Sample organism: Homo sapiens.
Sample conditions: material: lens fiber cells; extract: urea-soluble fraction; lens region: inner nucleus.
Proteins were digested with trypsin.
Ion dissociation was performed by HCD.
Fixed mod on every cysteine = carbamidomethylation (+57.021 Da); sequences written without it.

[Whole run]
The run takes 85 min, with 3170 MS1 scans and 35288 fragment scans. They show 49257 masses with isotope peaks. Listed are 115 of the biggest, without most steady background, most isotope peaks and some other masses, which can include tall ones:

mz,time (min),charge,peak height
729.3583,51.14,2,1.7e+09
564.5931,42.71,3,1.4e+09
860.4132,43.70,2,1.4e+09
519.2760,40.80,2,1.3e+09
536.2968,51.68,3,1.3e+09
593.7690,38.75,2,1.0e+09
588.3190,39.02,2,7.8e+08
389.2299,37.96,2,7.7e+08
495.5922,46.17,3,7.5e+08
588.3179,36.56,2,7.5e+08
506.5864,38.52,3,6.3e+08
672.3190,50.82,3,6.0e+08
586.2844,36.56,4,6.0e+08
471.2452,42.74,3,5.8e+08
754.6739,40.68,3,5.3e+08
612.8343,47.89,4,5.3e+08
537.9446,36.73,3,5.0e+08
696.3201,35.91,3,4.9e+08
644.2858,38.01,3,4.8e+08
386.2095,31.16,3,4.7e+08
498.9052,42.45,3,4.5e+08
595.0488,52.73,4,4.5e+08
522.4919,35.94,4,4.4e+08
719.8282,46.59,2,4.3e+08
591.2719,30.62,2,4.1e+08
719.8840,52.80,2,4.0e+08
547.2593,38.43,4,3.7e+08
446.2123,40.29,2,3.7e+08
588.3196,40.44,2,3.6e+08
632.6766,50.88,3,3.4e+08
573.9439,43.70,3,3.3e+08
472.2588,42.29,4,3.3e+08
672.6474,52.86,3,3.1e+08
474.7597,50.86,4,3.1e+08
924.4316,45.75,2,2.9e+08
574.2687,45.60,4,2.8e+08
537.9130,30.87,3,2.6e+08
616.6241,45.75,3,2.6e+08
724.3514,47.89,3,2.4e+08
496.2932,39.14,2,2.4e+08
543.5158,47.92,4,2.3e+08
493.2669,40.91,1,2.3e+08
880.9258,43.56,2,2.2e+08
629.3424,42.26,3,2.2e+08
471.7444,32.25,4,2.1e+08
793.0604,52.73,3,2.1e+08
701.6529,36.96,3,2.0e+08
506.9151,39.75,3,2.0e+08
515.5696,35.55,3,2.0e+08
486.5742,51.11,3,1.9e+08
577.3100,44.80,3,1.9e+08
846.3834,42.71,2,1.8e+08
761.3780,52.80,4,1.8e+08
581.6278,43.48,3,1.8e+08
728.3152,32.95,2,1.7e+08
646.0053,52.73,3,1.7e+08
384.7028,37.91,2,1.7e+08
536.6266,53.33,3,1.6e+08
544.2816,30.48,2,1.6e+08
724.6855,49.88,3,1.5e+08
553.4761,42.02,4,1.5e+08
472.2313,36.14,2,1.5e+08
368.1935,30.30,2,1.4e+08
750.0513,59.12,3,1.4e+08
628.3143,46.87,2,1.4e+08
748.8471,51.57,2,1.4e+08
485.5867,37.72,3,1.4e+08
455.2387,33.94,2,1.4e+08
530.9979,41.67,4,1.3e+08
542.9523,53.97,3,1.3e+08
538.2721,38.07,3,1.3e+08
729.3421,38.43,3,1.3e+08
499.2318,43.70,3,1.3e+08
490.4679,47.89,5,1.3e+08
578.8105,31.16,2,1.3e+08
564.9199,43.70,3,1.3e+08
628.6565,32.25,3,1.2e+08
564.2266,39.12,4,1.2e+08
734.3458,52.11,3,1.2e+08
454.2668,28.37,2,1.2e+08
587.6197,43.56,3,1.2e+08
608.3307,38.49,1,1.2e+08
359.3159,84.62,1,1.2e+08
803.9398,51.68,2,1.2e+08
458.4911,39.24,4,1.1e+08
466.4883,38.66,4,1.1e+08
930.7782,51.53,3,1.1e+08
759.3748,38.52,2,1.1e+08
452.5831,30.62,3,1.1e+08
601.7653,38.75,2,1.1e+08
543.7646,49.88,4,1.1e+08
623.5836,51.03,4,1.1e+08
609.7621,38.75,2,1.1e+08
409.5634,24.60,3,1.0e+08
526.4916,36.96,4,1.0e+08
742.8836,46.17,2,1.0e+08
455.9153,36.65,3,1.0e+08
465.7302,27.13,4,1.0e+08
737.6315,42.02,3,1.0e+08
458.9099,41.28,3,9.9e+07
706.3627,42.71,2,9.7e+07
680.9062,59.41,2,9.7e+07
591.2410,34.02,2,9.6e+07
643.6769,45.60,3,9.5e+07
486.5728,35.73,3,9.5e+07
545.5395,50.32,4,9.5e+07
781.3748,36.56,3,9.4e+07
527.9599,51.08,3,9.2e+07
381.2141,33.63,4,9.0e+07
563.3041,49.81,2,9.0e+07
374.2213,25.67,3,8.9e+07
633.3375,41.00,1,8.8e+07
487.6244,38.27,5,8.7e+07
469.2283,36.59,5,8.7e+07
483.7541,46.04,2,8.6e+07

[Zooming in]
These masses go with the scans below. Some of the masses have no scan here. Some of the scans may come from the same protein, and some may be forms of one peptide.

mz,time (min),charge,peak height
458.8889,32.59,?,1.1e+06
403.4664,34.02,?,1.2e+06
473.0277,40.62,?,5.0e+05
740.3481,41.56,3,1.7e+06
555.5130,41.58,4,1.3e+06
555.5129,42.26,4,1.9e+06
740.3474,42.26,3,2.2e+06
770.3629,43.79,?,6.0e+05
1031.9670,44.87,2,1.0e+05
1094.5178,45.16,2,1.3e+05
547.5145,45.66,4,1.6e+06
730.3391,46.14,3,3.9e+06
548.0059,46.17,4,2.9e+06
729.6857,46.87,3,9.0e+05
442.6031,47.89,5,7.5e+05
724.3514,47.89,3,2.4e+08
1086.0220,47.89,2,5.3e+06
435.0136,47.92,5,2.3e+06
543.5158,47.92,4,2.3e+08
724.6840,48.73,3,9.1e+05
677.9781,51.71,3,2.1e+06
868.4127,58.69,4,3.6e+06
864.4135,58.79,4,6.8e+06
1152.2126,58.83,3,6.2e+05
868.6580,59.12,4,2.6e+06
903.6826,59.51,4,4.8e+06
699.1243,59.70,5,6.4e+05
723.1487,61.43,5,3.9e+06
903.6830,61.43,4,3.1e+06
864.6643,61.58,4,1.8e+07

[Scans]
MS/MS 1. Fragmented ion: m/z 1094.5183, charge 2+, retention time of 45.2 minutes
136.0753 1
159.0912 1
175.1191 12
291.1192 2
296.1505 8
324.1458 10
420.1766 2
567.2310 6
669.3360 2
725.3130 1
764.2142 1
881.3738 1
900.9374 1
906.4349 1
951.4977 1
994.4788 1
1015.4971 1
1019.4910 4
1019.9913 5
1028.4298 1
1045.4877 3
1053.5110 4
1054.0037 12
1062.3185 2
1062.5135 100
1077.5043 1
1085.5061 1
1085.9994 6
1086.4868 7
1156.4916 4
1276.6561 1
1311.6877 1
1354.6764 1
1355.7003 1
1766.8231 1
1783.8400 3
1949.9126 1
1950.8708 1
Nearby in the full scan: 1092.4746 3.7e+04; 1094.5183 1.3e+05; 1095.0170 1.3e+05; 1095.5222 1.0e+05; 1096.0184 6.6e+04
Leading candidate: HWNEWGAFQPQM(+15.99)Q(+0.98)SLRR - 0.45; HWNEWGAFQPQ(+0.98)M(+15.99)QSLRR - 0.40; other - 0.15
From: Beta-crystallin B1 (CRYBB1, P53674), if the peptide is right
Matched peaks for the leading candidate: imm W = 159.0912; y1 = 175.1191; a2 = 296.1505; b2 = 324.1458; b3-H2O = 420.1766; b4 = 567.2310; b7 = 881.3738; y8-NH3 = 1015.4971; b8 = 1028.4298; precursor-CH4SO²⁺ = 1062.5135; precursor-H2O²⁺ = 1085.5061; precursor-NH3²⁺ = 1085.9994; b9 = 1156.4916; b16-CH4SO = 1949.9126

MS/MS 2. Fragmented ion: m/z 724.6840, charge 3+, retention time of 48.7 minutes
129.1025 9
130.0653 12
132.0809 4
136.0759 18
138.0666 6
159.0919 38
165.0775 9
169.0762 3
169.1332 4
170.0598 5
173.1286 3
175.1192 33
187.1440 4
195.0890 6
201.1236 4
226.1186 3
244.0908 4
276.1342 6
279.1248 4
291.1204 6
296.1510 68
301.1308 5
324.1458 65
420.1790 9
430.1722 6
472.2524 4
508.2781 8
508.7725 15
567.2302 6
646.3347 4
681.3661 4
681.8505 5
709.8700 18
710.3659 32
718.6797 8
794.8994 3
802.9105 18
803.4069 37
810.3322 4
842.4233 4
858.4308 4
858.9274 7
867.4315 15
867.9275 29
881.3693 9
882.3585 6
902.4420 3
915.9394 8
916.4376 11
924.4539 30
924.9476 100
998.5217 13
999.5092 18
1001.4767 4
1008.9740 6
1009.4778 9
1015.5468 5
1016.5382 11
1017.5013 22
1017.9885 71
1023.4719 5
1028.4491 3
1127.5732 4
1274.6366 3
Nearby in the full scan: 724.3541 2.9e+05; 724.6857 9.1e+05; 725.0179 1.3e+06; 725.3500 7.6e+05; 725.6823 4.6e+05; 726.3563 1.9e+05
Leading candidate: HWNEWGAFQPQMQ(+0.98)SLRR - 0.55; HWNEWGAFQPQ(+0.98)MQSLRR - 0.35
From: Beta-crystallin B1 (CRYBB1, P53674)
Matched peaks for the leading candidate: imm W = 159.0919; int SL-CO = 173.1286; y1 = 175.1192; int SL = 201.1236; int QP = 226.1186; int FQ = 276.1342; a2 = 296.1510; int WN = 301.1308; b2 = 324.1458; b3-H2O = 420.1790; int WNE = 430.1722; y8²⁺ = 508.7725; b4 = 567.2302; y10²⁺ = 646.3347; y11²⁺ = 681.8505; y12²⁺ = 710.3659; precursor-H2O³⁺ = 718.6797; y13-NH3²⁺ = 794.8994; y13²⁺ = 803.4069; b6 = 810.3322; y14-H2O²⁺ = 858.9274; y14²⁺ = 867.9275; b7 = 881.3693; y7-NH3 = 902.4420; y15-H2O²⁺ = 915.9394; y15-NH3²⁺ = 916.4376; y15²⁺ = 924.9476; y8-H2O = 998.5217; y8-NH3 = 999.5092; y16-H2O²⁺ = 1008.9740; y16-NH3²⁺ = 1009.4778; y8 = 1016.5382; y16²⁺ = 1017.9885; b8 = 1028.4491; y9-NH3 = 1127.5732; y10-NH3 = 1274.6366

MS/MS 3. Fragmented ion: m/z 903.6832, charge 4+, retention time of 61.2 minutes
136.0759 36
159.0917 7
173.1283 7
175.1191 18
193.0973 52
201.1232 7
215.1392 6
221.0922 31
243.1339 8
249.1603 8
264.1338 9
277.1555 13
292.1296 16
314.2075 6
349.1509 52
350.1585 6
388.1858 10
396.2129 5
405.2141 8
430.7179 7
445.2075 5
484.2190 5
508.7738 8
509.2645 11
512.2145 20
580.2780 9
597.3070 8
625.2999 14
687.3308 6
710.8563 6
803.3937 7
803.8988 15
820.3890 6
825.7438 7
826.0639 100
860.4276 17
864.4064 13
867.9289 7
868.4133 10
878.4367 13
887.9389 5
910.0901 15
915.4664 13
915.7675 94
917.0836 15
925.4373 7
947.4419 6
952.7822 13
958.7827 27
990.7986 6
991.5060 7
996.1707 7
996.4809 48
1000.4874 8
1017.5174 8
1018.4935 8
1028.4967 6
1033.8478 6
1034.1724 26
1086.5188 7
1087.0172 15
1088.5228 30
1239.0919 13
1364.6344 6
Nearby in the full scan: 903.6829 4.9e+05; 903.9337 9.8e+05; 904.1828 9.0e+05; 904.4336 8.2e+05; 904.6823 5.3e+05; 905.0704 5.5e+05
Leading candidate: GYQYLLEPGDFRHWNEWGAFQPQ(+0.98)MQ(+0.98)SLRR - 0.95
From: Beta-crystallin B1 (CRYBB1, P53674)
Matched peaks: imm Y = 136.0759; imm W = 159.0917; int SL-CO = 173.1283; y1 = 175.1191; a2 = 193.0973; int SL = 201.1232; int LE-CO = 215.1392; b2 = 221.0922; int LE = 243.1339; int YL-CO = 249.1603; int YQ-CO = 264.1338; int YL = 277.1555; int YQ = 292.1296; b3 = 349.1509; y6²⁺ = 396.2129; int QYL = 405.2141; a4 = 484.2190; y8²⁺ = 509.2645; b4 = 512.2145; a5 = 597.3070; b5 = 625.2999; y12²⁺ = 710.8563; y13²⁺ = 803.8988; y19³⁺ = 826.0639; y20³⁺ = 864.4064; y14²⁺ = 868.4133; y22³⁺ = 915.7675; y15²⁺ = 925.4373; b8-NH3 = 947.4419; y23³⁺ = 958.7827; y24³⁺ = 996.4809; y8-NH3 = 1000.4874; y8 = 1017.5174; y25³⁺ = 1034.1724; y17²⁺ = 1087.0172; y26³⁺ = 1088.5228; y22-NH3²⁺ = 1364.6344

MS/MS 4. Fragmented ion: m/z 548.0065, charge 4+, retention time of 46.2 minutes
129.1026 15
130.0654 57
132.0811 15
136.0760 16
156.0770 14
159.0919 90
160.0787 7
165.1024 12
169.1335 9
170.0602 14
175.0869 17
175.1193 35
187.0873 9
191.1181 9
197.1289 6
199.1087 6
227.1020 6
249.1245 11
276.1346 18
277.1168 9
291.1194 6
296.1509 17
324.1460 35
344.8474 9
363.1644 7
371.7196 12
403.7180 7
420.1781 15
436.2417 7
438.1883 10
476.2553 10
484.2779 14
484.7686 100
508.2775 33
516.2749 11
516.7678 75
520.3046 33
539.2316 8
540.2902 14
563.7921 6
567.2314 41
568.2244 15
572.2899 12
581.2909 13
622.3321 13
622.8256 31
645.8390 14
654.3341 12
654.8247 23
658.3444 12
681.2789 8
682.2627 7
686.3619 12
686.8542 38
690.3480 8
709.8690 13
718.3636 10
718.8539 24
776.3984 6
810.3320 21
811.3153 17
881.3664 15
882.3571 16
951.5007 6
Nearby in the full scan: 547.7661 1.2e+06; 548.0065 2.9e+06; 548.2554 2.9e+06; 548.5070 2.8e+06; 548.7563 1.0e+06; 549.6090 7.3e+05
Leading candidate: HWNEWGAFQ(+0.98)PQ(+0.98)M(+15.99)QSLRR - 0.85; HWNEWGAFQ(+0.98)PQM(+15.99)Q(+0.98)SLRR - 0.10
From: Beta-crystallin B1 (CRYBB1, P53674)
Matched peaks for the leading candidate: imm W = 159.0919; y1 = 175.1193; int GAF = 276.1346; a2 = 296.1509; b2 = 324.1460; y8³⁺ = 344.8474; y6-CH4SO²⁺ = 371.7196; y6²⁺ = 403.7180; b3-H2O = 420.1781; b3 = 438.1883; y8-CH4SO²⁺ = 484.7686; y8²⁺ = 516.7678; b4 = 567.2314; y9-H2O²⁺ = 572.2899; y9²⁺ = 581.2909; y10-CH4SO²⁺ = 622.8256; y10²⁺ = 654.8247; y11-CH4SO²⁺ = 658.3444; y12-CH4SO²⁺ = 686.8542; y11²⁺ = 690.3480; y12²⁺ = 718.8539; b6 = 810.3320; b7 = 881.3664

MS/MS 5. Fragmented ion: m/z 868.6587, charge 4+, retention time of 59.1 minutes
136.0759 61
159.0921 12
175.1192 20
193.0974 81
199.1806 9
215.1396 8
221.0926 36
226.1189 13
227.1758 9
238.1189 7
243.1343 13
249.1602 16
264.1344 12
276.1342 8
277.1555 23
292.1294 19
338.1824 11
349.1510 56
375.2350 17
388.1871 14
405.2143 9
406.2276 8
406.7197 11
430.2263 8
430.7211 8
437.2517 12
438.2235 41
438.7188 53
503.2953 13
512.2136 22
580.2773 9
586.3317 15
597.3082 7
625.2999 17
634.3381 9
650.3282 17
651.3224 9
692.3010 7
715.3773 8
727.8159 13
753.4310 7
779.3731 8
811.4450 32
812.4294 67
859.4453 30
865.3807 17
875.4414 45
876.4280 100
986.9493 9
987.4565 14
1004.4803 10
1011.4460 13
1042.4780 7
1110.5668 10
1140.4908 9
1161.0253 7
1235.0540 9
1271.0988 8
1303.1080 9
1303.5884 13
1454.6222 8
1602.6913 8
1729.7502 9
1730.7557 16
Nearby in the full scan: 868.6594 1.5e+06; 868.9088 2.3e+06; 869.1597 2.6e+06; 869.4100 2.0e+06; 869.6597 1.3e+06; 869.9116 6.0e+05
Against scan 3, the neutral mass is about 140.10 Da lighter. Recurring here: scan 3's b2, b3, b4, b5 and y1. Moved by the same mass, divided by the ion's charge: that scan's y25³⁺ to 987.4565 (y24³⁺ here).
Leading candidate: GYQYLLEPGDFRHWN(+0.98)EWGAFQPQ(+0.98)M(+15.99)QSLR - 0.60; GYQYLLEPGDFRHWNEWGAFQPQ(+0.98)M(+15.99)QSLR via the M+1 peak - 0.10; GYQYLLEPGDFR(+0.98)HWNEWGAFQPQ(+0.98)M(+15.99)QSLR - 0.05; other - 0.25
From: Beta-crystallin B1 (CRYBB1, P53674), if the peptide is right
Matched peaks for the leading candidate: imm Y = 136.0759; imm W = 159.0921; y1 = 175.1192; a2 = 193.0974; int LL-CO = 199.1806; int LE-CO = 215.1396; b2 = 221.0926; int QP = 226.1189; int LL = 227.1758; int LE = 243.1343; int YL-CO = 249.1602; int YQ-CO = 264.1344; int FQ = 276.1342; int YL = 277.1555; int YQ = 292.1294; b3 = 349.1510; y3 = 375.2350; int QYL = 405.2143; y7-CH4SO²⁺ = 406.7197; y7²⁺ = 438.7188; y4 = 503.2953; b4 = 512.2136; y5-CH4SO = 586.3317; a5 = 597.3082; b5 = 625.2999; y5 = 650.3282; y6-CH4SO = 715.3773; y6 = 779.3731; y7-CH4SO = 812.4294; y7 = 876.4280; y24³⁺ = 987.4565; y8 = 1004.4803; b19²⁺ = 1161.0253

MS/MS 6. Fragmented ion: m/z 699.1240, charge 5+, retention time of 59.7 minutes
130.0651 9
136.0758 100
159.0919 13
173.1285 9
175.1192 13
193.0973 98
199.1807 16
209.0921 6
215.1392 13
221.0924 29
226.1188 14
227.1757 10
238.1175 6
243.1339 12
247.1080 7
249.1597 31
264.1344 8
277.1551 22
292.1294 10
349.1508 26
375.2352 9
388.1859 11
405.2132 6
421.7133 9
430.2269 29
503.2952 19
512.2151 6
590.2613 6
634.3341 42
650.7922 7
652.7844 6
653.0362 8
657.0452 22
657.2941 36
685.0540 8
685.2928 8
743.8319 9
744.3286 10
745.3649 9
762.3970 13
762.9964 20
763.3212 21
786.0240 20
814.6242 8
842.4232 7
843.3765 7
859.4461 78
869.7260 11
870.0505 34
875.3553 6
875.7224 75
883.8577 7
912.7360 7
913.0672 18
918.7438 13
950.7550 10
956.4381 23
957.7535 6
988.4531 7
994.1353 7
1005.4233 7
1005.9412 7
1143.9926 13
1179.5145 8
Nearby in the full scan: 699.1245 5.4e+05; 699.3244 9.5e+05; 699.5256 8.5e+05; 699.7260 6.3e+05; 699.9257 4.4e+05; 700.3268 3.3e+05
Leading candidate: unidentified

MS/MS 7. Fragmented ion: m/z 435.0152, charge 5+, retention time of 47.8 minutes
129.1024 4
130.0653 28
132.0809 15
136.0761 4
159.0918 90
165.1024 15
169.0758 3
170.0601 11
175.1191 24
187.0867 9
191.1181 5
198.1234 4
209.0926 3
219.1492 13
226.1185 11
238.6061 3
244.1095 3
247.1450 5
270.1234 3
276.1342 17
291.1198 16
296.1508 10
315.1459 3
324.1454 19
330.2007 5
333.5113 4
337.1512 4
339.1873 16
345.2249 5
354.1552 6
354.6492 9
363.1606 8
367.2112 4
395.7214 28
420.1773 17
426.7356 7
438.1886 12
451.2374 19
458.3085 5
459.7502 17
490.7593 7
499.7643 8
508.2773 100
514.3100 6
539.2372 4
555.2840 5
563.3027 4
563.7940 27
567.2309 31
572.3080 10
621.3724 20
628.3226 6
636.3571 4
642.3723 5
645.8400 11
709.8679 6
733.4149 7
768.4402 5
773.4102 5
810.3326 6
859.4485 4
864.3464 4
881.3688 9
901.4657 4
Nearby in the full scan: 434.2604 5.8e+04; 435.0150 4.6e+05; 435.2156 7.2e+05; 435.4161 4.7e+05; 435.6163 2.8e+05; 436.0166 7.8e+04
Relative to scan 4, the neutral mass is about 17.96 Da lighter. Recurring here: that scan's b2, b3, b4, b6, b7 and y1. Moved by the same mass, divided by the ion's charge: scan 4's y9²⁺ to 572.3080, y10²⁺ to 645.8400, y12²⁺ to 709.8679.
Leading candidate: HWNEWGAFQPQMQSLRR - 0.99
From: Beta-crystallin B1 (CRYBB1, P53674)
Matched peaks: imm W = 159.0918; y1 = 175.1191; int QP-CO = 198.1234; int QP = 226.1185; int WG = 244.1095; int FQ = 276.1342; a2 = 296.1508; int WGA = 315.1459; b2 = 324.1454; y5²⁺ = 330.2007; y8³⁺ = 339.1873; y6²⁺ = 395.7214; b3-H2O = 420.1773; b3 = 438.1886; y7-NH3²⁺ = 451.2374; y7²⁺ = 459.7502; y8-NH3²⁺ = 499.7643; y8²⁺ = 508.2773; y4-NH3 = 514.3100; a4 = 539.2372; y9-H2O²⁺ = 563.3027; y9-NH3²⁺ = 563.7940; b4 = 567.2309; y9²⁺ = 572.3080; y5-NH3 = 642.3723; y10²⁺ = 645.8400; y12²⁺ = 709.8679; y6-NH3 = 773.4102; b6 = 810.3326; b7-NH3 = 864.3464; b7 = 881.3688; y7-NH3 = 901.4657

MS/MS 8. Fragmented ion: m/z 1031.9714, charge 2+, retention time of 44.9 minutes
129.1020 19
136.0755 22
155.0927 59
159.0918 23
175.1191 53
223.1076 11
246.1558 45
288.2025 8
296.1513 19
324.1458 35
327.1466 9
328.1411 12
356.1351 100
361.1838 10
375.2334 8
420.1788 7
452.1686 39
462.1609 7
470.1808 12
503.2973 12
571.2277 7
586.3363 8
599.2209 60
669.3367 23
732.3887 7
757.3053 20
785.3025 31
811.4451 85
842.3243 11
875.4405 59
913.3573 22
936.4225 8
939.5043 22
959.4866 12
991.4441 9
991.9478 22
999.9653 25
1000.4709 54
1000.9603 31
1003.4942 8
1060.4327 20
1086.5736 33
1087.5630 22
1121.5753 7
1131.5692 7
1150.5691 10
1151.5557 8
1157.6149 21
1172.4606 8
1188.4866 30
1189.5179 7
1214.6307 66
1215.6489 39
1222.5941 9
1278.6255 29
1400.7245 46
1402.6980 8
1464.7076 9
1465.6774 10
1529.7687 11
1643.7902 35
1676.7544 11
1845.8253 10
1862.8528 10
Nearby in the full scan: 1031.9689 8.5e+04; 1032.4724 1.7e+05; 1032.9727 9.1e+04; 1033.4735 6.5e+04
Leading candidate: HW(+31.99)NEWGAFQPQM(+15.99)QSLR - 0.80; HW(+31.99)NEWGAFQP(+15.99)QMQSLR - 0.10
From: Beta-crystallin B1 (CRYBB1, P53674)
Matched peaks for the leading candidate: imm W = 159.0918; y1 = 175.1191; y2 = 288.2025; a2 = 328.1411; b2 = 356.1351; y3 = 375.2334; b3-H2O = 452.1686; int W(+31.99)NE = 462.1609; b3 = 470.1808; y4 = 503.2973; a4 = 571.2277; b4 = 599.2209; a5 = 757.3053; b5 = 785.3025; y7-CH4SO = 811.4451; b6 = 842.3243; y7 = 875.4405; b7 = 913.3573; y8-CH4SO = 939.5043; precursor-CH4SO²⁺ = 999.9653; precursor-CH4SO²⁺ isotope = 1000.4709; y8 = 1003.4942; b8 = 1060.4327; y9-CH4SO = 1086.5736; y9 = 1150.5691; y10-CH4SO = 1157.6149; b9 = 1188.4866; y11-CH4SO = 1214.6307; y11 = 1278.6255; y12 = 1464.7076; y14-CH4SO = 1643.7902

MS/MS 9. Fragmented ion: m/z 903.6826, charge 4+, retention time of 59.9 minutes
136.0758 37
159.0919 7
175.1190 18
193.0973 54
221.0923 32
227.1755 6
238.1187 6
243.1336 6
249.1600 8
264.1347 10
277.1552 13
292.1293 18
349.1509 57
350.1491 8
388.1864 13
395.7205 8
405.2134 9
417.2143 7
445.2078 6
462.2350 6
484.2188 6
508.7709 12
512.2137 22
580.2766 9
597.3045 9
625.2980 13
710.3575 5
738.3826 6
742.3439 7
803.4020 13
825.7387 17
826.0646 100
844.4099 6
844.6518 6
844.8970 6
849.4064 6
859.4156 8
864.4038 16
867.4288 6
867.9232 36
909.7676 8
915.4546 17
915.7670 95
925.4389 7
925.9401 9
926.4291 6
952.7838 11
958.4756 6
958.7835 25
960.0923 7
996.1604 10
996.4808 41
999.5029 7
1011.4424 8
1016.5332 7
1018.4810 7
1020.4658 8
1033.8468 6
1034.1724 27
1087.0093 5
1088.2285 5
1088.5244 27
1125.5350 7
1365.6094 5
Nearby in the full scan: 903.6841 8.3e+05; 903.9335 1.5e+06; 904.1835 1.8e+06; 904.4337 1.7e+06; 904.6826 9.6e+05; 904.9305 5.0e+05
The same precursor as scan 3. A modification may sit on another residue here, which would move the fragments between the two sites. Recurring here: that scan's y17²⁺, y19³⁺, y20³⁺, y22³⁺, y23³⁺, y24³⁺, y25³⁺ and y26³⁺.
Leading candidate: GYQYLLEPGDFRHWN(+0.98)EWGAFQPQ(+0.98)MQSLRR - 0.70; GYQYLLEPGDFRHWN(+0.98)EWGAFQPQMQ(+0.98)SLRR - 0.25
From: Beta-crystallin B1 (CRYBB1, P53674)
Matched peaks for the leading candidate: imm Y = 136.0758; imm W = 159.0919; y1 = 175.1190; a2 = 193.0973; b2 = 221.0923; int LL = 227.1755; int LE = 243.1336; int YL-CO = 249.1600; int YQ-CO = 264.1347; int YL = 277.1552; int YQ = 292.1293; b3 = 349.1509; y6²⁺ = 395.7205; int QYL = 405.2134; a4 = 484.2188; y8²⁺ = 508.7709; b4 = 512.2137; a5 = 597.3045; b5 = 625.2980; y12²⁺ = 710.3575; b6 = 738.3826; y13²⁺ = 803.4020; y19³⁺ = 826.0646; b7-H2O = 849.4064; y14-NH3²⁺ = 859.4156; y20³⁺ = 864.4038; b7 = 867.4288; y14²⁺ = 867.9232; y22³⁺ = 915.7670; y15²⁺ = 925.4389; y15²⁺ isotope = 925.9401; y23³⁺ = 958.7835; y24³⁺ = 996.4808; y8-NH3 = 999.5029; y8 = 1016.5332; y16²⁺ = 1018.4810; y25³⁺ = 1034.1724; y17²⁺ = 1087.0093; y26³⁺ = 1088.5244

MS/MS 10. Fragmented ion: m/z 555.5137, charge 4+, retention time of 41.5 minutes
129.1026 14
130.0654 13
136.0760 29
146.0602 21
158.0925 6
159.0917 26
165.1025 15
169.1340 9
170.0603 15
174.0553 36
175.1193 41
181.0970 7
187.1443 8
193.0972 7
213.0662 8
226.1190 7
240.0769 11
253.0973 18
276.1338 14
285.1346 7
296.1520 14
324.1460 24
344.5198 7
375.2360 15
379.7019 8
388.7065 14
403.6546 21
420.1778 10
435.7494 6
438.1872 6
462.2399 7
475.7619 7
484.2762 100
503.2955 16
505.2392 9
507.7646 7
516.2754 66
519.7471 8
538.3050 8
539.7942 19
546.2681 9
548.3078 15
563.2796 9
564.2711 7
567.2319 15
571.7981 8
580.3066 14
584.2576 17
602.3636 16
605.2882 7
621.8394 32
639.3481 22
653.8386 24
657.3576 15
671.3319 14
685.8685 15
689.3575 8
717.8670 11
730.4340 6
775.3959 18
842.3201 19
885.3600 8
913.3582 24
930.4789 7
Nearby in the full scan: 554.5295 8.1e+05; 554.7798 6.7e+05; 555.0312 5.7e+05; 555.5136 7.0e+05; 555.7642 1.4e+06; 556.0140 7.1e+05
Against scan 4, the neutral mass is about 30.03 Da heavier. Shared peaks include scan 4's b2, b3, b4 and y1.
Leading candidate: HWNEW(+31.99)GAFQPQM(+15.99)QSLRR - 0.80; HWNEW(+31.99)GAFQP(+15.99)QMQSLRR - 0.10
From: Beta-crystallin B1 (CRYBB1, P53674)
Matched peaks for the leading candidate: y1-NH3 = 158.0925; imm W = 159.0917; y1 = 175.1193; int GAF = 276.1338; a2 = 296.1520; b2 = 324.1460; y8³⁺ = 344.5198; b3-H2O = 420.1778; b3 = 438.1872; y8-CH4SO²⁺ = 484.2762; y8-NH3²⁺ = 507.7646; y8²⁺ = 516.2754; y9-CH4SO²⁺ = 548.3078; b4 = 567.2319; y9²⁺ = 580.3066; y10-CH4SO²⁺ = 621.8394; y10²⁺ = 653.8386; y11-CH4SO²⁺ = 657.3576; y12-CH4SO²⁺ = 685.8685; y11²⁺ = 689.3575; y12²⁺ = 717.8670; b6 = 842.3201; a7 = 885.3600; b7 = 913.3582

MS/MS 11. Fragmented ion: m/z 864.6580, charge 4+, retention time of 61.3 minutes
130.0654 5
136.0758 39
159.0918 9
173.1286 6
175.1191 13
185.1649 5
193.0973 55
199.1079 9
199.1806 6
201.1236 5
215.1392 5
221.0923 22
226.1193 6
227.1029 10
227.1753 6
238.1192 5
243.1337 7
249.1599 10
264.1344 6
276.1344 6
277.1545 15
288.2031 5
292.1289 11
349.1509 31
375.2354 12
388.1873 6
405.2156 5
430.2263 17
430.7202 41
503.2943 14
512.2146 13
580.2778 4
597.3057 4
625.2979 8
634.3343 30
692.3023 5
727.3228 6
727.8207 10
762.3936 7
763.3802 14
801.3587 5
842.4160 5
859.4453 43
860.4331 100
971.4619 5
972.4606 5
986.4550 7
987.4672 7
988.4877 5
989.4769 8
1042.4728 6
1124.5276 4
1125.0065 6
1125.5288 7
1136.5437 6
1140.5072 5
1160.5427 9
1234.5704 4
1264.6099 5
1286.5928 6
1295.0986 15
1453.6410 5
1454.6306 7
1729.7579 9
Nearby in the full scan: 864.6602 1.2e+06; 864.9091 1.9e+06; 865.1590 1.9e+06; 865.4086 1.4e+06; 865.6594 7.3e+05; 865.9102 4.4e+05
Relative to scan 3, this peptide measures about 156.10 Da lighter. The peaks in common include scan 3's b2, b3, b4, b5 and y1.
Leading candidate: GYQYLLEPGDFRHWNEWGAFQ(+0.98)PQ(+0.98)MQSLR - 0.85; other - 0.15
From: Beta-crystallin B1 (CRYBB1, P53674)
Matched peaks: imm Y = 136.0758; imm W = 159.0918; int SL-CO = 173.1286; y1 = 175.1191; a2 = 193.0973; int EP-CO = 199.1079; int LL-CO = 199.1806; int SL = 201.1236; int LE-CO = 215.1392; b2 = 221.0923; int EP = 227.1029; int LL = 227.1753; int LE = 243.1337; int YL-CO = 249.1599; int YQ-CO = 264.1344; int GAF = 276.1344; int YL = 277.1545; y2 = 288.2031; int YQ = 292.1289; b3 = 349.1509; y3 = 375.2354; int QYL = 405.2156; y7²⁺ = 430.7202; y4 = 503.2943; b4 = 512.2146; a5 = 597.3057; b5 = 625.2979; y5 = 634.3343; y6 = 763.3802; y7-H2O = 842.4160; y7 = 860.4331; y8-H2O = 971.4619; y8-NH3 = 972.4606; y8 = 989.4769; b18²⁺ = 1125.0065; b10 = 1136.5437; b19²⁺ = 1160.5427; y11 = 1264.6099; y21-NH3²⁺ = 1286.5928; y21²⁺ = 1295.0986

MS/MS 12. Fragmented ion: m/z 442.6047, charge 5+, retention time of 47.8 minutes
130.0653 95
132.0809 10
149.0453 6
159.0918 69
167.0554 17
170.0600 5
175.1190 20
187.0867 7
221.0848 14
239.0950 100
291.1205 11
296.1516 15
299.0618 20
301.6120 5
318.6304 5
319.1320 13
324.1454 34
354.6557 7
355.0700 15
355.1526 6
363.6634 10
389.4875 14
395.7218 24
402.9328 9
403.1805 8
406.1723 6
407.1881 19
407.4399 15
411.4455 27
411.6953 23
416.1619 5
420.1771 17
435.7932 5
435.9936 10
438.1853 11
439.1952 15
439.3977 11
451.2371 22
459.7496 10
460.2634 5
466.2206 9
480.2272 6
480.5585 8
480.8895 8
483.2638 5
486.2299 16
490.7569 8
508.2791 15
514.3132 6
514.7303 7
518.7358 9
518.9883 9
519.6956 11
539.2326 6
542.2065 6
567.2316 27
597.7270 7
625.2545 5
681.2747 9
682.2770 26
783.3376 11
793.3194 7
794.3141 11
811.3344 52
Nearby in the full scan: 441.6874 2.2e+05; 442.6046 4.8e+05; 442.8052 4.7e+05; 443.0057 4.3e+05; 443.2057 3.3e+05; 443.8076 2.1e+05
Leading candidate: no reliable match

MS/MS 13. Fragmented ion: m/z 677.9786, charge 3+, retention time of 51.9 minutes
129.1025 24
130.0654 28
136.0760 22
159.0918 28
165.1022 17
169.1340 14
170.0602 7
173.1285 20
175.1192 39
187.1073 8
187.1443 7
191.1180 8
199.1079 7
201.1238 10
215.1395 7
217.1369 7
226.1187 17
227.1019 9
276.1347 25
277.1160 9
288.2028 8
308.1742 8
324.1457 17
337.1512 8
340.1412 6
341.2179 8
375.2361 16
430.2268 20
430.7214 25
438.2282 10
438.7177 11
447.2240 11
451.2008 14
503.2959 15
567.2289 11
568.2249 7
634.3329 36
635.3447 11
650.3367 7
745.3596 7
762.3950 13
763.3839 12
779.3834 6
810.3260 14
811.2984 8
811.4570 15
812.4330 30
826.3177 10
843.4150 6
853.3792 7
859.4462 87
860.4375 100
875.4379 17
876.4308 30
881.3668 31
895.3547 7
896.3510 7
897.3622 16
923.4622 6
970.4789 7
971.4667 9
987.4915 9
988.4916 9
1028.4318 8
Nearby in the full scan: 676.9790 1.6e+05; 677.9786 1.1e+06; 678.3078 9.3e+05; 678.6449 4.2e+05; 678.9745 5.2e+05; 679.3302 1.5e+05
Compared with scan 4, the neutral mass is about 157.08 Da lighter. The peaks in common include scan 4's b2, b4 and y1.
Leading candidate: HWNEW(+15.99)GAFQPQ(+0.98)MQSLR - 0.90
From: Beta-crystallin B1 (CRYBB1, P53674)
Matched peaks: imm W = 159.0918; y1 = 175.1192; int GAF = 276.1347; y2 = 288.2028; b2 = 324.1457; y3 = 375.2361; y7²⁺ = 430.7214; y4 = 503.2959; b4 = 567.2289; y5 = 634.3329; y6-H2O = 745.3596; y6 = 763.3839; b6 = 826.3177; y7-NH3 = 843.4150; y7 = 860.4375; b7 = 897.3622; y8-H2O = 970.4789; y8-NH3 = 971.4667; y8 = 988.4916

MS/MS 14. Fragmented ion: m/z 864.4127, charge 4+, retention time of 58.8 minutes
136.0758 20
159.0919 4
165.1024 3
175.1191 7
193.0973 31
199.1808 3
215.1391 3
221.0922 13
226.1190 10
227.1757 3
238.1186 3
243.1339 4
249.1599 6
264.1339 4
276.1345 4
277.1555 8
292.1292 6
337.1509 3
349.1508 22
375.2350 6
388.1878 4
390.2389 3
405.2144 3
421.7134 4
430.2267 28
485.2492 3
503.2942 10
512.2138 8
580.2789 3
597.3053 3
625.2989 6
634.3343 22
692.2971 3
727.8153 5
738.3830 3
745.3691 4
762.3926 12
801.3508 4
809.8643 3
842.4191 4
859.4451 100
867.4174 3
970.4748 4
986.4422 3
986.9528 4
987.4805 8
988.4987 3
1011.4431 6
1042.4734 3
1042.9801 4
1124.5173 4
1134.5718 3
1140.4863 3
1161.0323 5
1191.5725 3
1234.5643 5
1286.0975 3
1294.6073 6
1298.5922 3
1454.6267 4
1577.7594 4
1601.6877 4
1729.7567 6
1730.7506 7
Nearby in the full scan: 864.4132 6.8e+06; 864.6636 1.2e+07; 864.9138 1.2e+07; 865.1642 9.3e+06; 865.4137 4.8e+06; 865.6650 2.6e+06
Relative to scan 11, the neutral mass is about 0.98 Da lighter. Shared peaks include scan 11's b2, b3, b4, b5, y1, y3, y4 and y5. Moved by the same mass, divided by the ion's charge: that scan's y6 to 762.3926, y7 to 859.4451, y7²⁺ to 430.2267, y21²⁺ to 1294.6073.
Leading candidate: GYQYLLEPGDFRHWN(+0.98)EWGAFQPQMQSLR - 0.85; other - 0.15
From: Beta-crystallin B1 (CRYBB1, P53674)
Matched peaks: imm Y = 136.0758; imm W = 159.0919; y1 = 175.1191; a2 = 193.0973; int LL-CO = 199.1808; int LE-CO = 215.1391; b2 = 221.0922; int QP = 226.1190; int LL = 227.1757; int LE = 243.1339; int YL-CO = 249.1599; int YQ-CO = 264.1339; int FQ = 276.1345; int YL = 277.1555; int YQ = 292.1292; b3 = 349.1508; y3 = 375.2350; int YLL = 390.2389; int QYL = 405.2144; y7-NH3²⁺ = 421.7134; y7²⁺ = 430.2267; y8-H2O²⁺ = 485.2492; y4 = 503.2942; b4 = 512.2138; a5 = 597.3053; b5 = 625.2989; y5 = 634.3343; b6 = 738.3830; y6-NH3 = 745.3691; y6 = 762.3926; y7-NH3 = 842.4191; y7 = 859.4451; b7 = 867.4174; y8-NH3 = 970.4748; y9 = 1134.5718; b19²⁺ = 1161.0323; b20²⁺ = 1234.5643; y21²⁺ = 1294.6073; b21²⁺ = 1298.5922; y13 = 1577.7594

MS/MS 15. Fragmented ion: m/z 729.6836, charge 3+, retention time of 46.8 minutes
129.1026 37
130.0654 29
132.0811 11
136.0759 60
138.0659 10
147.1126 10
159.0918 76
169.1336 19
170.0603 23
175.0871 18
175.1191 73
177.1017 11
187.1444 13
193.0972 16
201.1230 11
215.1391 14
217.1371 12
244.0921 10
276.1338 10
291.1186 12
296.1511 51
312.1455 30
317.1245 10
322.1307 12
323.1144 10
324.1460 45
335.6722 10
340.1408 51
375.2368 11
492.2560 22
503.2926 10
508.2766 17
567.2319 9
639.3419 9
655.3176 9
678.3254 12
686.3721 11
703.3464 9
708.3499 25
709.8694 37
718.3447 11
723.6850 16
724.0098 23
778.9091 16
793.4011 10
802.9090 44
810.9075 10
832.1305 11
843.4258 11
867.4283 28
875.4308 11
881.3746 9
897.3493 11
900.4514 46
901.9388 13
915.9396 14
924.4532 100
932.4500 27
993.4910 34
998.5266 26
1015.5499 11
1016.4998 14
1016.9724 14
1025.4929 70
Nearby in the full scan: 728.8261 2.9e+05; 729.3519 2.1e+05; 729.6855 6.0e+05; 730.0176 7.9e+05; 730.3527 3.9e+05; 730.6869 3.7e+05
Against scan 7, this peptide measures about 15.99 Da heavier. The peaks in common include that scan's y1, y8²⁺ and y12²⁺. Shifted by that mass: scan 7's b2 to 340.1408.
Leading candidate: HW(+15.99)NEWGAFQPQMQSLRR - 0.60; HWNEW(+15.99)GAFQPQMQSLRR - 0.10; other - 0.30
From: Beta-crystallin B1 (CRYBB1, P53674), if the peptide is right
Matched peaks for the leading candidate: imm W = 159.0918; y1 = 175.1191; int SL = 201.1230; int NE = 244.0921; int FQ = 276.1338; a2 = 312.1455; int W(+15.99)N = 317.1245; b2-H2O = 322.1307; b2 = 340.1408; y8²⁺ = 508.2766; y12²⁺ = 709.8694; precursor-H2O³⁺ = 723.6850; precursor-NH3³⁺ = 724.0098; y13²⁺ = 802.9090; y14²⁺ = 867.4283; y15-NH3²⁺ = 915.9396; y15²⁺ = 924.4532; y8-NH3 = 998.5266; y8 = 1015.5499; y16-NH3²⁺ = 1016.9724; y16²⁺ = 1025.4929

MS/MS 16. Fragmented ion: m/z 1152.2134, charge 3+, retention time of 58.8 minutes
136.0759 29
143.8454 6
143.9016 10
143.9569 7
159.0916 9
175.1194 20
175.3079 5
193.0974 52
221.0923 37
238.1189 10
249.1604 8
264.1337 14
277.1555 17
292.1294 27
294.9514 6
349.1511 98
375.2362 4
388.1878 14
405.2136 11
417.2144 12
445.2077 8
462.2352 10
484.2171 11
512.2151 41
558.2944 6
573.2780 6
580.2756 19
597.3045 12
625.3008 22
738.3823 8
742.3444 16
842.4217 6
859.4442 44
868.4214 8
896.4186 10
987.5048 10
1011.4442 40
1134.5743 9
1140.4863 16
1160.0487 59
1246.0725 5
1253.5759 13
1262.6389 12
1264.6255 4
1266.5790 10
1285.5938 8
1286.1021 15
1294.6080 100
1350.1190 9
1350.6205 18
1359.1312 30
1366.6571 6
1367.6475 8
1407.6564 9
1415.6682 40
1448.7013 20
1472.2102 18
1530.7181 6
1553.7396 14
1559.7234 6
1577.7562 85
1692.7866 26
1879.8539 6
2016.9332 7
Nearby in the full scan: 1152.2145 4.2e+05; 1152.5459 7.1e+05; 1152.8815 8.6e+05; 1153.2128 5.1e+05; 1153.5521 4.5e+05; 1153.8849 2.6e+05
The same neutral mass as scan 14, at another charge and at about the same time. Shared peaks include scan 14's b5, b6, y1, y3, y7, y9, y13 and y21²⁺.
Leading candidate: GYQYLLEPGDFRHWN(+0.98)EWGAFQPQMQSLR - 0.98
From: Beta-crystallin B1 (CRYBB1, P53674)
Matched peaks: imm Y = 136.0759; imm W = 159.0916; y1 = 175.1194; a2 = 193.0974; b2 = 221.0923; int YL-CO = 249.1604; int YQ-CO = 264.1337; int YL = 277.1555; int YQ = 292.1294; b3 = 349.1511; y3 = 375.2362; int QYL = 405.2136; a4 = 484.2171; b4 = 512.2151; int PGDFR = 573.2780; a5 = 597.3045; b5 = 625.3008; b6 = 738.3823; y7-NH3 = 842.4217; y7 = 859.4442; y8 = 987.5048; y9 = 1134.5743; y18²⁺ = 1160.0487; y20²⁺ = 1246.0725; y11 = 1262.6389; b11-NH3 = 1266.5790; y21-H2O²⁺ = 1285.5938; y21-H2O²⁺ isotope = 1286.1021; y21²⁺ = 1294.6080; y22-H2O²⁺ = 1350.1190; y22-NH3²⁺ = 1350.6205; y22²⁺ = 1359.1312; y23²⁺ = 1415.6682; y12 = 1448.7013; y24²⁺ = 1472.2102; y25²⁺ = 1553.7396; b13-NH3 = 1559.7234; y13 = 1577.7562; y14 = 1692.7866

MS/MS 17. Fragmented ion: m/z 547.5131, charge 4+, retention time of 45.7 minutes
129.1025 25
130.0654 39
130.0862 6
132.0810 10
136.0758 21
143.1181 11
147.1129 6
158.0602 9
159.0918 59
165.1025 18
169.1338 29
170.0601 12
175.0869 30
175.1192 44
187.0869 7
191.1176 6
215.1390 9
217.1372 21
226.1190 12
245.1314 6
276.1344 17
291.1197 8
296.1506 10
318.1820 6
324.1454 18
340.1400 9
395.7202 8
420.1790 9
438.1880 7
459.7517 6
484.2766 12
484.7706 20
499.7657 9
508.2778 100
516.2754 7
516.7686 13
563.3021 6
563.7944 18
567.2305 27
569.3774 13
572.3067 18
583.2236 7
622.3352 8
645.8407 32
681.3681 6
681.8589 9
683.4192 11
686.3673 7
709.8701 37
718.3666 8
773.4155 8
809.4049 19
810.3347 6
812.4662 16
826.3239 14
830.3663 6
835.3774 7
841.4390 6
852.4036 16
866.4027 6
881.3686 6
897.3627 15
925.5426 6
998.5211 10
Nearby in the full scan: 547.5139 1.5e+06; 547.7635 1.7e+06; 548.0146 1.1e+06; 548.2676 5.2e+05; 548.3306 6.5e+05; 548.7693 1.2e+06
Against scan 4, the neutral mass is about 1.97 Da lighter. Recurring here: that scan's b2, b3, b4 and y1.
Leading candidate: HWNEW(+15.99)GAFQPQMQSLRR - 0.75; other - 0.25
From: Beta-crystallin B1 (CRYBB1, P53674), if the peptide is right
Matched peaks: imm W = 159.0918; y1 = 175.1192; int QP = 226.1190; int FQ = 276.1344; a2 = 296.1506; b2 = 324.1454; y6²⁺ = 395.7202; b3-H2O = 420.1790; b3 = 438.1880; y7²⁺ = 459.7517; y8-NH3²⁺ = 499.7657; y8²⁺ = 508.2778; y9-H2O²⁺ = 563.3021; y9-NH3²⁺ = 563.7944; b4 = 567.2305; y9²⁺ = 572.3067; y10²⁺ = 645.8407; y12²⁺ = 709.8701; y6-NH3 = 773.4155; b6 = 826.3239; b7 = 897.3627; y8-NH3 = 998.5211

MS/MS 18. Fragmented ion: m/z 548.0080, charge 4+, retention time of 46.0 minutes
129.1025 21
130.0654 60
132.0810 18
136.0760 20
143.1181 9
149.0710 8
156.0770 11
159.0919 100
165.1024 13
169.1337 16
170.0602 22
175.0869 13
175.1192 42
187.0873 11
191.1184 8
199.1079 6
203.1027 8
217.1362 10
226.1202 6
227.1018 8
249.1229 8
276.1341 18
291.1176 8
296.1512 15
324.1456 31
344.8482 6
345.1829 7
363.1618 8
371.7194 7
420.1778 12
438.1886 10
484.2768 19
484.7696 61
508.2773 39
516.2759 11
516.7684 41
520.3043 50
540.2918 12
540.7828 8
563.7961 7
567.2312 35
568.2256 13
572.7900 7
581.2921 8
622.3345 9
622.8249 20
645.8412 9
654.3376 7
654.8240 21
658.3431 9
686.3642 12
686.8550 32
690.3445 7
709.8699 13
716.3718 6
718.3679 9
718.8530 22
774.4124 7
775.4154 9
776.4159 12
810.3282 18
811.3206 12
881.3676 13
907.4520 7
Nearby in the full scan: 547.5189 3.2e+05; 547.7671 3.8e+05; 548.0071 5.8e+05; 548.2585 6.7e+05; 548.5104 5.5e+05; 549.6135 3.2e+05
Leading candidate: HWNEWGAFQ(+0.98)PQM(+15.99)Q(+0.98)SLRR - 0.50; HWNEWGAFQ(+0.98)PQ(+0.98)M(+15.99)QSLRR - 0.45; HWNEWGAFQ(+0.98)P(+15.99)QMQ(+0.98)SLRR - 0.05
From: Beta-crystallin B1 (CRYBB1, P53674)
Matched peaks for the leading candidate: imm W = 159.0919; y1 = 175.1192; int GAF = 276.1341; a2 = 296.1512; b2 = 324.1456; y8³⁺ = 344.8482; y8³⁺ isotope = 345.1829; b3-H2O = 420.1778; b3 = 438.1886; y8-CH4SO²⁺ = 484.7696; y8²⁺ = 516.7684; b4 = 567.2312; y9²⁺ = 581.2921; y10-CH4SO²⁺ = 622.8249; y10²⁺ = 654.8240; y11-CH4SO²⁺ = 658.3431; y12-CH4SO²⁺ = 686.8550; y11²⁺ = 690.3445; y12²⁺ = 718.8530; b6 = 810.3282; b7 = 881.3676

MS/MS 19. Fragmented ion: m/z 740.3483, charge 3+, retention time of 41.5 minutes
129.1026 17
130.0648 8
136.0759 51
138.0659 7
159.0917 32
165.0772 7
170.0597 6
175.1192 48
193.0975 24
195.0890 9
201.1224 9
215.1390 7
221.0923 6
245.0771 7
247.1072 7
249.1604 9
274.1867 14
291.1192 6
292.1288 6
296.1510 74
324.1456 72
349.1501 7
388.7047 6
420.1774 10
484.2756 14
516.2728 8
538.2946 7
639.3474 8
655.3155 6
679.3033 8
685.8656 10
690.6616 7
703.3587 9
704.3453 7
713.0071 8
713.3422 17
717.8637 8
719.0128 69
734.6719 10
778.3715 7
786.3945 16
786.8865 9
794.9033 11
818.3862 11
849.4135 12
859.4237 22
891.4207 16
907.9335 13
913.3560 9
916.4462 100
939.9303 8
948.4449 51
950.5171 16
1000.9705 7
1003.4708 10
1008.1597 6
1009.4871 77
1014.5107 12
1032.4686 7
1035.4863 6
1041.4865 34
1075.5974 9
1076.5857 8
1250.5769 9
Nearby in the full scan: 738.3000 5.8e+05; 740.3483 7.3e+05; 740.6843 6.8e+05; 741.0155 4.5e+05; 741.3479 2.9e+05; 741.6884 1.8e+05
Leading candidate: HWNEW(+31.99)GAFQPQM(+15.99)QSLRR - 0.35; other - 0.65
From: Beta-crystallin B1 (CRYBB1, P53674), if the peptide is right
Matched peaks: imm W = 159.0917; y1 = 175.1192; a2 = 296.1510; b2 = 324.1456; b3-H2O = 420.1774; y8-CH4SO²⁺ = 484.2756; y8²⁺ = 516.2728; y12-CH4SO²⁺ = 685.8656; y12²⁺ = 717.8637; precursor-CH4SO³⁺ = 719.0128; precursor-NH3³⁺ = 734.6719; y13-NH3²⁺ = 818.3862; y14-CH4SO²⁺ = 859.4237; y14²⁺ = 891.4207; b7 = 913.3560; y15-CH4SO²⁺ = 916.4462; y15-NH3²⁺ = 939.9303; y15²⁺ = 948.4449; y16-CH4SO²⁺ = 1009.4871; y8-NH3 = 1014.5107; y16-H2O²⁺ = 1032.4686; y16²⁺ = 1041.4865

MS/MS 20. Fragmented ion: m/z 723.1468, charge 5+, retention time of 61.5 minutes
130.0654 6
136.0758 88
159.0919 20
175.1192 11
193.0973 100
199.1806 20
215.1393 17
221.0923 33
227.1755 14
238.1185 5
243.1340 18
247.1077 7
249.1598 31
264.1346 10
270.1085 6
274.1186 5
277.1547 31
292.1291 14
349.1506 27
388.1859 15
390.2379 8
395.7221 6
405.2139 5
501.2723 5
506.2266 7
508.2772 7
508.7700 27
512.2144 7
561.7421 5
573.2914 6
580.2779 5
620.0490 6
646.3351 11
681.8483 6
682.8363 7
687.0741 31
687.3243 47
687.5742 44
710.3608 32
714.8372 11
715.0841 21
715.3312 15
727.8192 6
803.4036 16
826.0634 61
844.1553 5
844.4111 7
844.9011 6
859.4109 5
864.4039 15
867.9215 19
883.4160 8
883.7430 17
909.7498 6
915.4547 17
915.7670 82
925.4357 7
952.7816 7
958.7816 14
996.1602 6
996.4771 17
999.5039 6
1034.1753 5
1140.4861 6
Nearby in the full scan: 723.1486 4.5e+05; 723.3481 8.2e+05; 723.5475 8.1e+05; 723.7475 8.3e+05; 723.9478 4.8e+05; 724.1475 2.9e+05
Same neutral mass as scan 3, in a different charge state and at about the same time. A modification may sit on another residue here, which would move the fragments between the two sites. The peaks in common include that scan's y1, y15²⁺, y19³⁺, y20³⁺, y22³⁺, y23³⁺, y24³⁺ and y25³⁺.
Leading candidate: GYQYLLEPGDFRHWN(+0.98)EWGAFQPQ(+0.98)MQSLRR - 0.75; GYQYLLEPGDFRHWN(+0.98)EWGAFQPQMQ(+0.98)SLRR - 0.15
From: Beta-crystallin B1 (CRYBB1, P53674)
Matched peaks for the leading candidate: imm Y = 136.0758; imm W = 159.0919; y1 = 175.1192; a2 = 193.0973; int LL-CO = 199.1806; int LE-CO = 215.1393; b2 = 221.0923; int LL = 227.1755; int LE = 243.1340; int YL-CO = 249.1598; int YQ-CO = 264.1346; int PGD = 270.1085; int YL = 277.1547; int YQ = 292.1291; b3 = 349.1506; int YLL = 390.2379; y6²⁺ = 395.7221; int QYL = 405.2139; y8²⁺ = 508.7700; b4 = 512.2144; y10²⁺ = 646.3351; y11²⁺ = 681.8483; y12²⁺ = 710.3608; y13²⁺ = 803.4036; y19³⁺ = 826.0634; y14-NH3²⁺ = 859.4109; y20³⁺ = 864.4039; y14²⁺ = 867.9215; y21³⁺ = 883.4160; y21³⁺ isotope = 883.7430; y22³⁺ = 915.7670; y15²⁺ = 925.4357; y23³⁺ = 958.7816; y24³⁺ = 996.4771; y8-NH3 = 999.5039; y25³⁺ = 1034.1753

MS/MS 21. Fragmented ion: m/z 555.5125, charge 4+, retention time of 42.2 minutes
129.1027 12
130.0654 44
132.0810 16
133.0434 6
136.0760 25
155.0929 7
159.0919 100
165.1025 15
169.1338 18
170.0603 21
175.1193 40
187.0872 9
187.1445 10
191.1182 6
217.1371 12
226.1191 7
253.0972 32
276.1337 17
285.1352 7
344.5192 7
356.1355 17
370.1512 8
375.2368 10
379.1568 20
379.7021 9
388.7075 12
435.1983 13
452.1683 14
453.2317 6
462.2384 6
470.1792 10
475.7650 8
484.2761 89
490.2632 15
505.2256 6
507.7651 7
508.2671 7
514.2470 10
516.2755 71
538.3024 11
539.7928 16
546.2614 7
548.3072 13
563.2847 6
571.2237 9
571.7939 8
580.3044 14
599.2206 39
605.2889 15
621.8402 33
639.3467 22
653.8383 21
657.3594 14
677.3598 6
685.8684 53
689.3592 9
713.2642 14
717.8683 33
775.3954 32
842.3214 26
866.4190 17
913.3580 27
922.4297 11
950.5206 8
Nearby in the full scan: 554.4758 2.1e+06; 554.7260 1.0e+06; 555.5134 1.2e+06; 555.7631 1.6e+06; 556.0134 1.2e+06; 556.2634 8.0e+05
Leading candidate: HW(+31.99)NEWGAFQPQM(+15.99)QSLRR - 0.80; HW(+31.99)NEWGAFQP(+15.99)QMQSLRR - 0.05
From: Beta-crystallin B1 (CRYBB1, P53674)
Matched peaks for the leading candidate: imm W = 159.0919; y1 = 175.1193; int GAF = 276.1337; y8³⁺ = 344.5192; b2 = 356.1355; b3-H2O = 452.1683; b3 = 470.1792; y8-CH4SO²⁺ = 484.2761; y8-NH3²⁺ = 507.7651; y8-NH3²⁺ isotope = 508.2671; y8²⁺ = 516.2755; y9-CH4SO²⁺ = 548.3072; a4 = 571.2237; y9-NH3²⁺ = 571.7939; y9²⁺ = 580.3044; b4 = 599.2206; y10-CH4SO²⁺ = 621.8402; y10²⁺ = 653.8383; y11-CH4SO²⁺ = 657.3594; y12-CH4SO²⁺ = 685.8684; y11²⁺ = 689.3592; y12²⁺ = 717.8683; b6 = 842.3214; y14-H2O²⁺ = 866.4190; b7 = 913.3580

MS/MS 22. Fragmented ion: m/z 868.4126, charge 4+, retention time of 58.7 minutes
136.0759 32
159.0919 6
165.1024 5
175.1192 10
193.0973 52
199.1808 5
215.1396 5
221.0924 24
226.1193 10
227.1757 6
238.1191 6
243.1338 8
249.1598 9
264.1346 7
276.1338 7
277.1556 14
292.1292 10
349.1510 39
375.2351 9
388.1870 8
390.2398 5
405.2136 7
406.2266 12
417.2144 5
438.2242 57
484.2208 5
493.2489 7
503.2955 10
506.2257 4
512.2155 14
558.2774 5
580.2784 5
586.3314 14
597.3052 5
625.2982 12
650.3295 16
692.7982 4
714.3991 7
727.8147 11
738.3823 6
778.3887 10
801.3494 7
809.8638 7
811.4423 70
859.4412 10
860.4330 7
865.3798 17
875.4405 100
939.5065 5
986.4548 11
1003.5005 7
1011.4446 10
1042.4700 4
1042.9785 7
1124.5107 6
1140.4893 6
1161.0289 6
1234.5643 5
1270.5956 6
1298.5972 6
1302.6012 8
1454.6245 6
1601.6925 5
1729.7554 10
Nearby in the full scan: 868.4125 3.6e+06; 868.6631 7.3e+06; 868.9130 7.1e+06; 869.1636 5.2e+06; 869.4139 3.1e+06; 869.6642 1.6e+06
Compared with scan 11, this peptide measures about 15.02 Da heavier. Shared peaks include that scan's b2, b3, b4, b5, y1, y3 and y4. Moved by the same mass, divided by the ion's charge: that scan's y6 to 778.3887, y7 to 875.4405, y7²⁺ to 438.2242, y21²⁺ to 1302.6012.
Leading candidate: GYQYLLEPGDFRHWN(+0.98)EWGAFQPQM(+15.99)QSLR - 0.90
From: Beta-crystallin B1 (CRYBB1, P53674)
Matched peaks: imm Y = 136.0759; imm W = 159.0919; y1 = 175.1192; a2 = 193.0973; int LL-CO = 199.1808; int LE-CO = 215.1396; b2 = 221.0924; int QP = 226.1193; int LL = 227.1757; int LE = 243.1338; int YL-CO = 249.1598; int YQ-CO = 264.1346; int FQ = 276.1338; int YL = 277.1556; int YQ = 292.1292; b3 = 349.1510; y3 = 375.2351; int YLL = 390.2398; int QYL = 405.2136; y7-CH4SO²⁺ = 406.2266; y7²⁺ = 438.2242; a4 = 484.2208; y8-H2O²⁺ = 493.2489; y4 = 503.2955; b4 = 512.2155; y5-CH4SO = 586.3314; a5 = 597.3052; b5 = 625.2982; y5 = 650.3295; b6 = 738.3823; y6 = 778.3887; y7-CH4SO = 811.4423; y7 = 875.4405; y8-CH4SO = 939.5065; y8 = 1003.5005; b19²⁺ = 1161.0289; b20²⁺ = 1234.5643; y21-CH4SO²⁺ = 1270.5956; b21²⁺ = 1298.5972; y21²⁺ = 1302.6012

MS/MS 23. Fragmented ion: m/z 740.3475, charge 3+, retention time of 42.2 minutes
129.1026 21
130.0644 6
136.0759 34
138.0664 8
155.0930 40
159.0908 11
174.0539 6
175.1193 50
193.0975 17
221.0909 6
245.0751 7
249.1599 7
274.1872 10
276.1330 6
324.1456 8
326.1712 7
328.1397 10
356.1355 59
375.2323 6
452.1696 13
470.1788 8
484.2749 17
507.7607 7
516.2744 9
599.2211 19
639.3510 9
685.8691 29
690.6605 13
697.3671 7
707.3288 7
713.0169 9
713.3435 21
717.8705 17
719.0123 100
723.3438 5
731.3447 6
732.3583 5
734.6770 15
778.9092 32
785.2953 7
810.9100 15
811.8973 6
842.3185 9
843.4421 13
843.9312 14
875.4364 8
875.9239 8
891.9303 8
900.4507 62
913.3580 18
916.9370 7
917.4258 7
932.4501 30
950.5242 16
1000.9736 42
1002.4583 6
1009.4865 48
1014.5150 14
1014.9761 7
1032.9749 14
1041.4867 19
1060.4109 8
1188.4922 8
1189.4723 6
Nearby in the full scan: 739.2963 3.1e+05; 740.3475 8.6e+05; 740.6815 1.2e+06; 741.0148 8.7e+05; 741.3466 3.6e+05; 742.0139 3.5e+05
Leading candidate: HW(+31.99)NEWGAFQPQM(+15.99)QSLRR - 0.80; HW(+31.99)NEWGAFQP(+15.99)QMQSLRR - 0.10
From: Beta-crystallin B1 (CRYBB1, P53674)
Matched peaks for the leading candidate: imm W = 159.0908; y1 = 175.1193; int GAF = 276.1330; a2 = 328.1397; b2 = 356.1355; b3-H2O = 452.1696; b3 = 470.1788; y8-CH4SO²⁺ = 484.2749; y8-NH3²⁺ = 507.7607; y8²⁺ = 516.2744; b4 = 599.2211; y12-CH4SO²⁺ = 685.8691; y12²⁺ = 717.8705; precursor-CH4SO³⁺ = 719.0123; precursor-NH3³⁺ = 734.6770; y13-CH4SO²⁺ = 778.9092; b5 = 785.2953; y13²⁺ = 810.9100; b6 = 842.3185; y14²⁺ = 875.4364; y15-CH4SO²⁺ = 900.4507; b7 = 913.3580; y15²⁺ = 932.4501; y16-CH4SO²⁺ = 1009.4865; y8-NH3 = 1014.5150; y16-NH3²⁺ = 1032.9749; y16²⁺ = 1041.4867; b9 = 1188.4922

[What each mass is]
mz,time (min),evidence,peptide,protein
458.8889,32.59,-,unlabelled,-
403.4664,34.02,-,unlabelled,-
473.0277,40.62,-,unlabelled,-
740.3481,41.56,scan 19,HWNEW(+31.99)GAFQPQM(+15.99)QSLRR (only a guess),"CRYBB1, if the peptide is right"
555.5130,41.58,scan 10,HWNEW(+31.99)GAFQPQM(+15.99)QSLRR (site uncertain),CRYBB1
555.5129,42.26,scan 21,HW(+31.99)NEWGAFQPQM(+15.99)QSLRR (site uncertain),CRYBB1
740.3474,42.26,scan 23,HW(+31.99)NEWGAFQPQM(+15.99)QSLRR (site uncertain),CRYBB1
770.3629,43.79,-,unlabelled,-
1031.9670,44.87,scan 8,HW(+31.99)NEWGAFQPQM(+15.99)QSLR (site uncertain),CRYBB1
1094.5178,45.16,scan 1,HWNEWGAFQPQM(+15.99)Q(+0.98)SLRR (only a guess),"CRYBB1, if the peptide is right"
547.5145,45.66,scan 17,HWNEW(+15.99)GAFQPQMQSLRR (uncertain),"CRYBB1, if the peptide is right"
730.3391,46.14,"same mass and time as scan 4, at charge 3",HWNEWGAFQ(+0.98)PQ(+0.98)M(+15.99)QSLRR (site uncertain),CRYBB1
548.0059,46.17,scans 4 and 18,HWNEWGAFQ(+0.98)PQ(+0.98)M(+15.99)QSLRR (site uncertain),CRYBB1
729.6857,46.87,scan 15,HW(+15.99)NEWGAFQPQMQSLRR (uncertain),"CRYBB1, if the peptide is right"
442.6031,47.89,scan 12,unlabelled,-
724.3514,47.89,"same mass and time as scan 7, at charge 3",HWNEWGAFQPQMQSLRR,CRYBB1
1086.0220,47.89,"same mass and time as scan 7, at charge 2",HWNEWGAFQPQMQSLRR,CRYBB1
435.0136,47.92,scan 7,HWNEWGAFQPQMQSLRR,CRYBB1
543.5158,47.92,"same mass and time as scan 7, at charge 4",HWNEWGAFQPQMQSLRR,CRYBB1
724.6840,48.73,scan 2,HWNEWGAFQPQMQ(+0.98)SLRR (site uncertain),CRYBB1
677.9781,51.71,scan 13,HWNEW(+15.99)GAFQPQ(+0.98)MQSLR,CRYBB1
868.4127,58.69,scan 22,GYQYLLEPGDFRHWN(+0.98)EWGAFQPQM(+15.99)QSLR,CRYBB1
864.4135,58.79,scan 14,GYQYLLEPGDFRHWN(+0.98)EWGAFQPQMQSLR,CRYBB1
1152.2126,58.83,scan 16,GYQYLLEPGDFRHWN(+0.98)EWGAFQPQMQSLR,CRYBB1
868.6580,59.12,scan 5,GYQYLLEPGDFRHWN(+0.98)EWGAFQPQ(+0.98)M(+15.99)QSLR (uncertain),"CRYBB1, if the peptide is right"
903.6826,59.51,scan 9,GYQYLLEPGDFRHWN(+0.98)EWGAFQPQ(+0.98)MQSLRR (site uncertain),CRYBB1
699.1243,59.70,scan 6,unlabelled,-
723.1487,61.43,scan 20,GYQYLLEPGDFRHWN(+0.98)EWGAFQPQ(+0.98)MQSLRR (site uncertain),CRYBB1
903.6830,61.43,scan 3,GYQYLLEPGDFRHWNEWGAFQPQ(+0.98)MQ(+0.98)SLRR,CRYBB1
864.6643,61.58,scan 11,GYQYLLEPGDFRHWNEWGAFQ(+0.98)PQ(+0.98)MQSLR,CRYBB1

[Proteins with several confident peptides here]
- Scans 2, 3, 4, 7, 8, 9, 10, 11, 13, 14, 16, 18, 20, 21, 22 and 23: 4 peptides of Beta-crystallin B1 (CRYBB1, P53674). These scans cover residues 203-231 of its 252 residues. Scans 1, 5, 15, 17 and 19 may belong here too.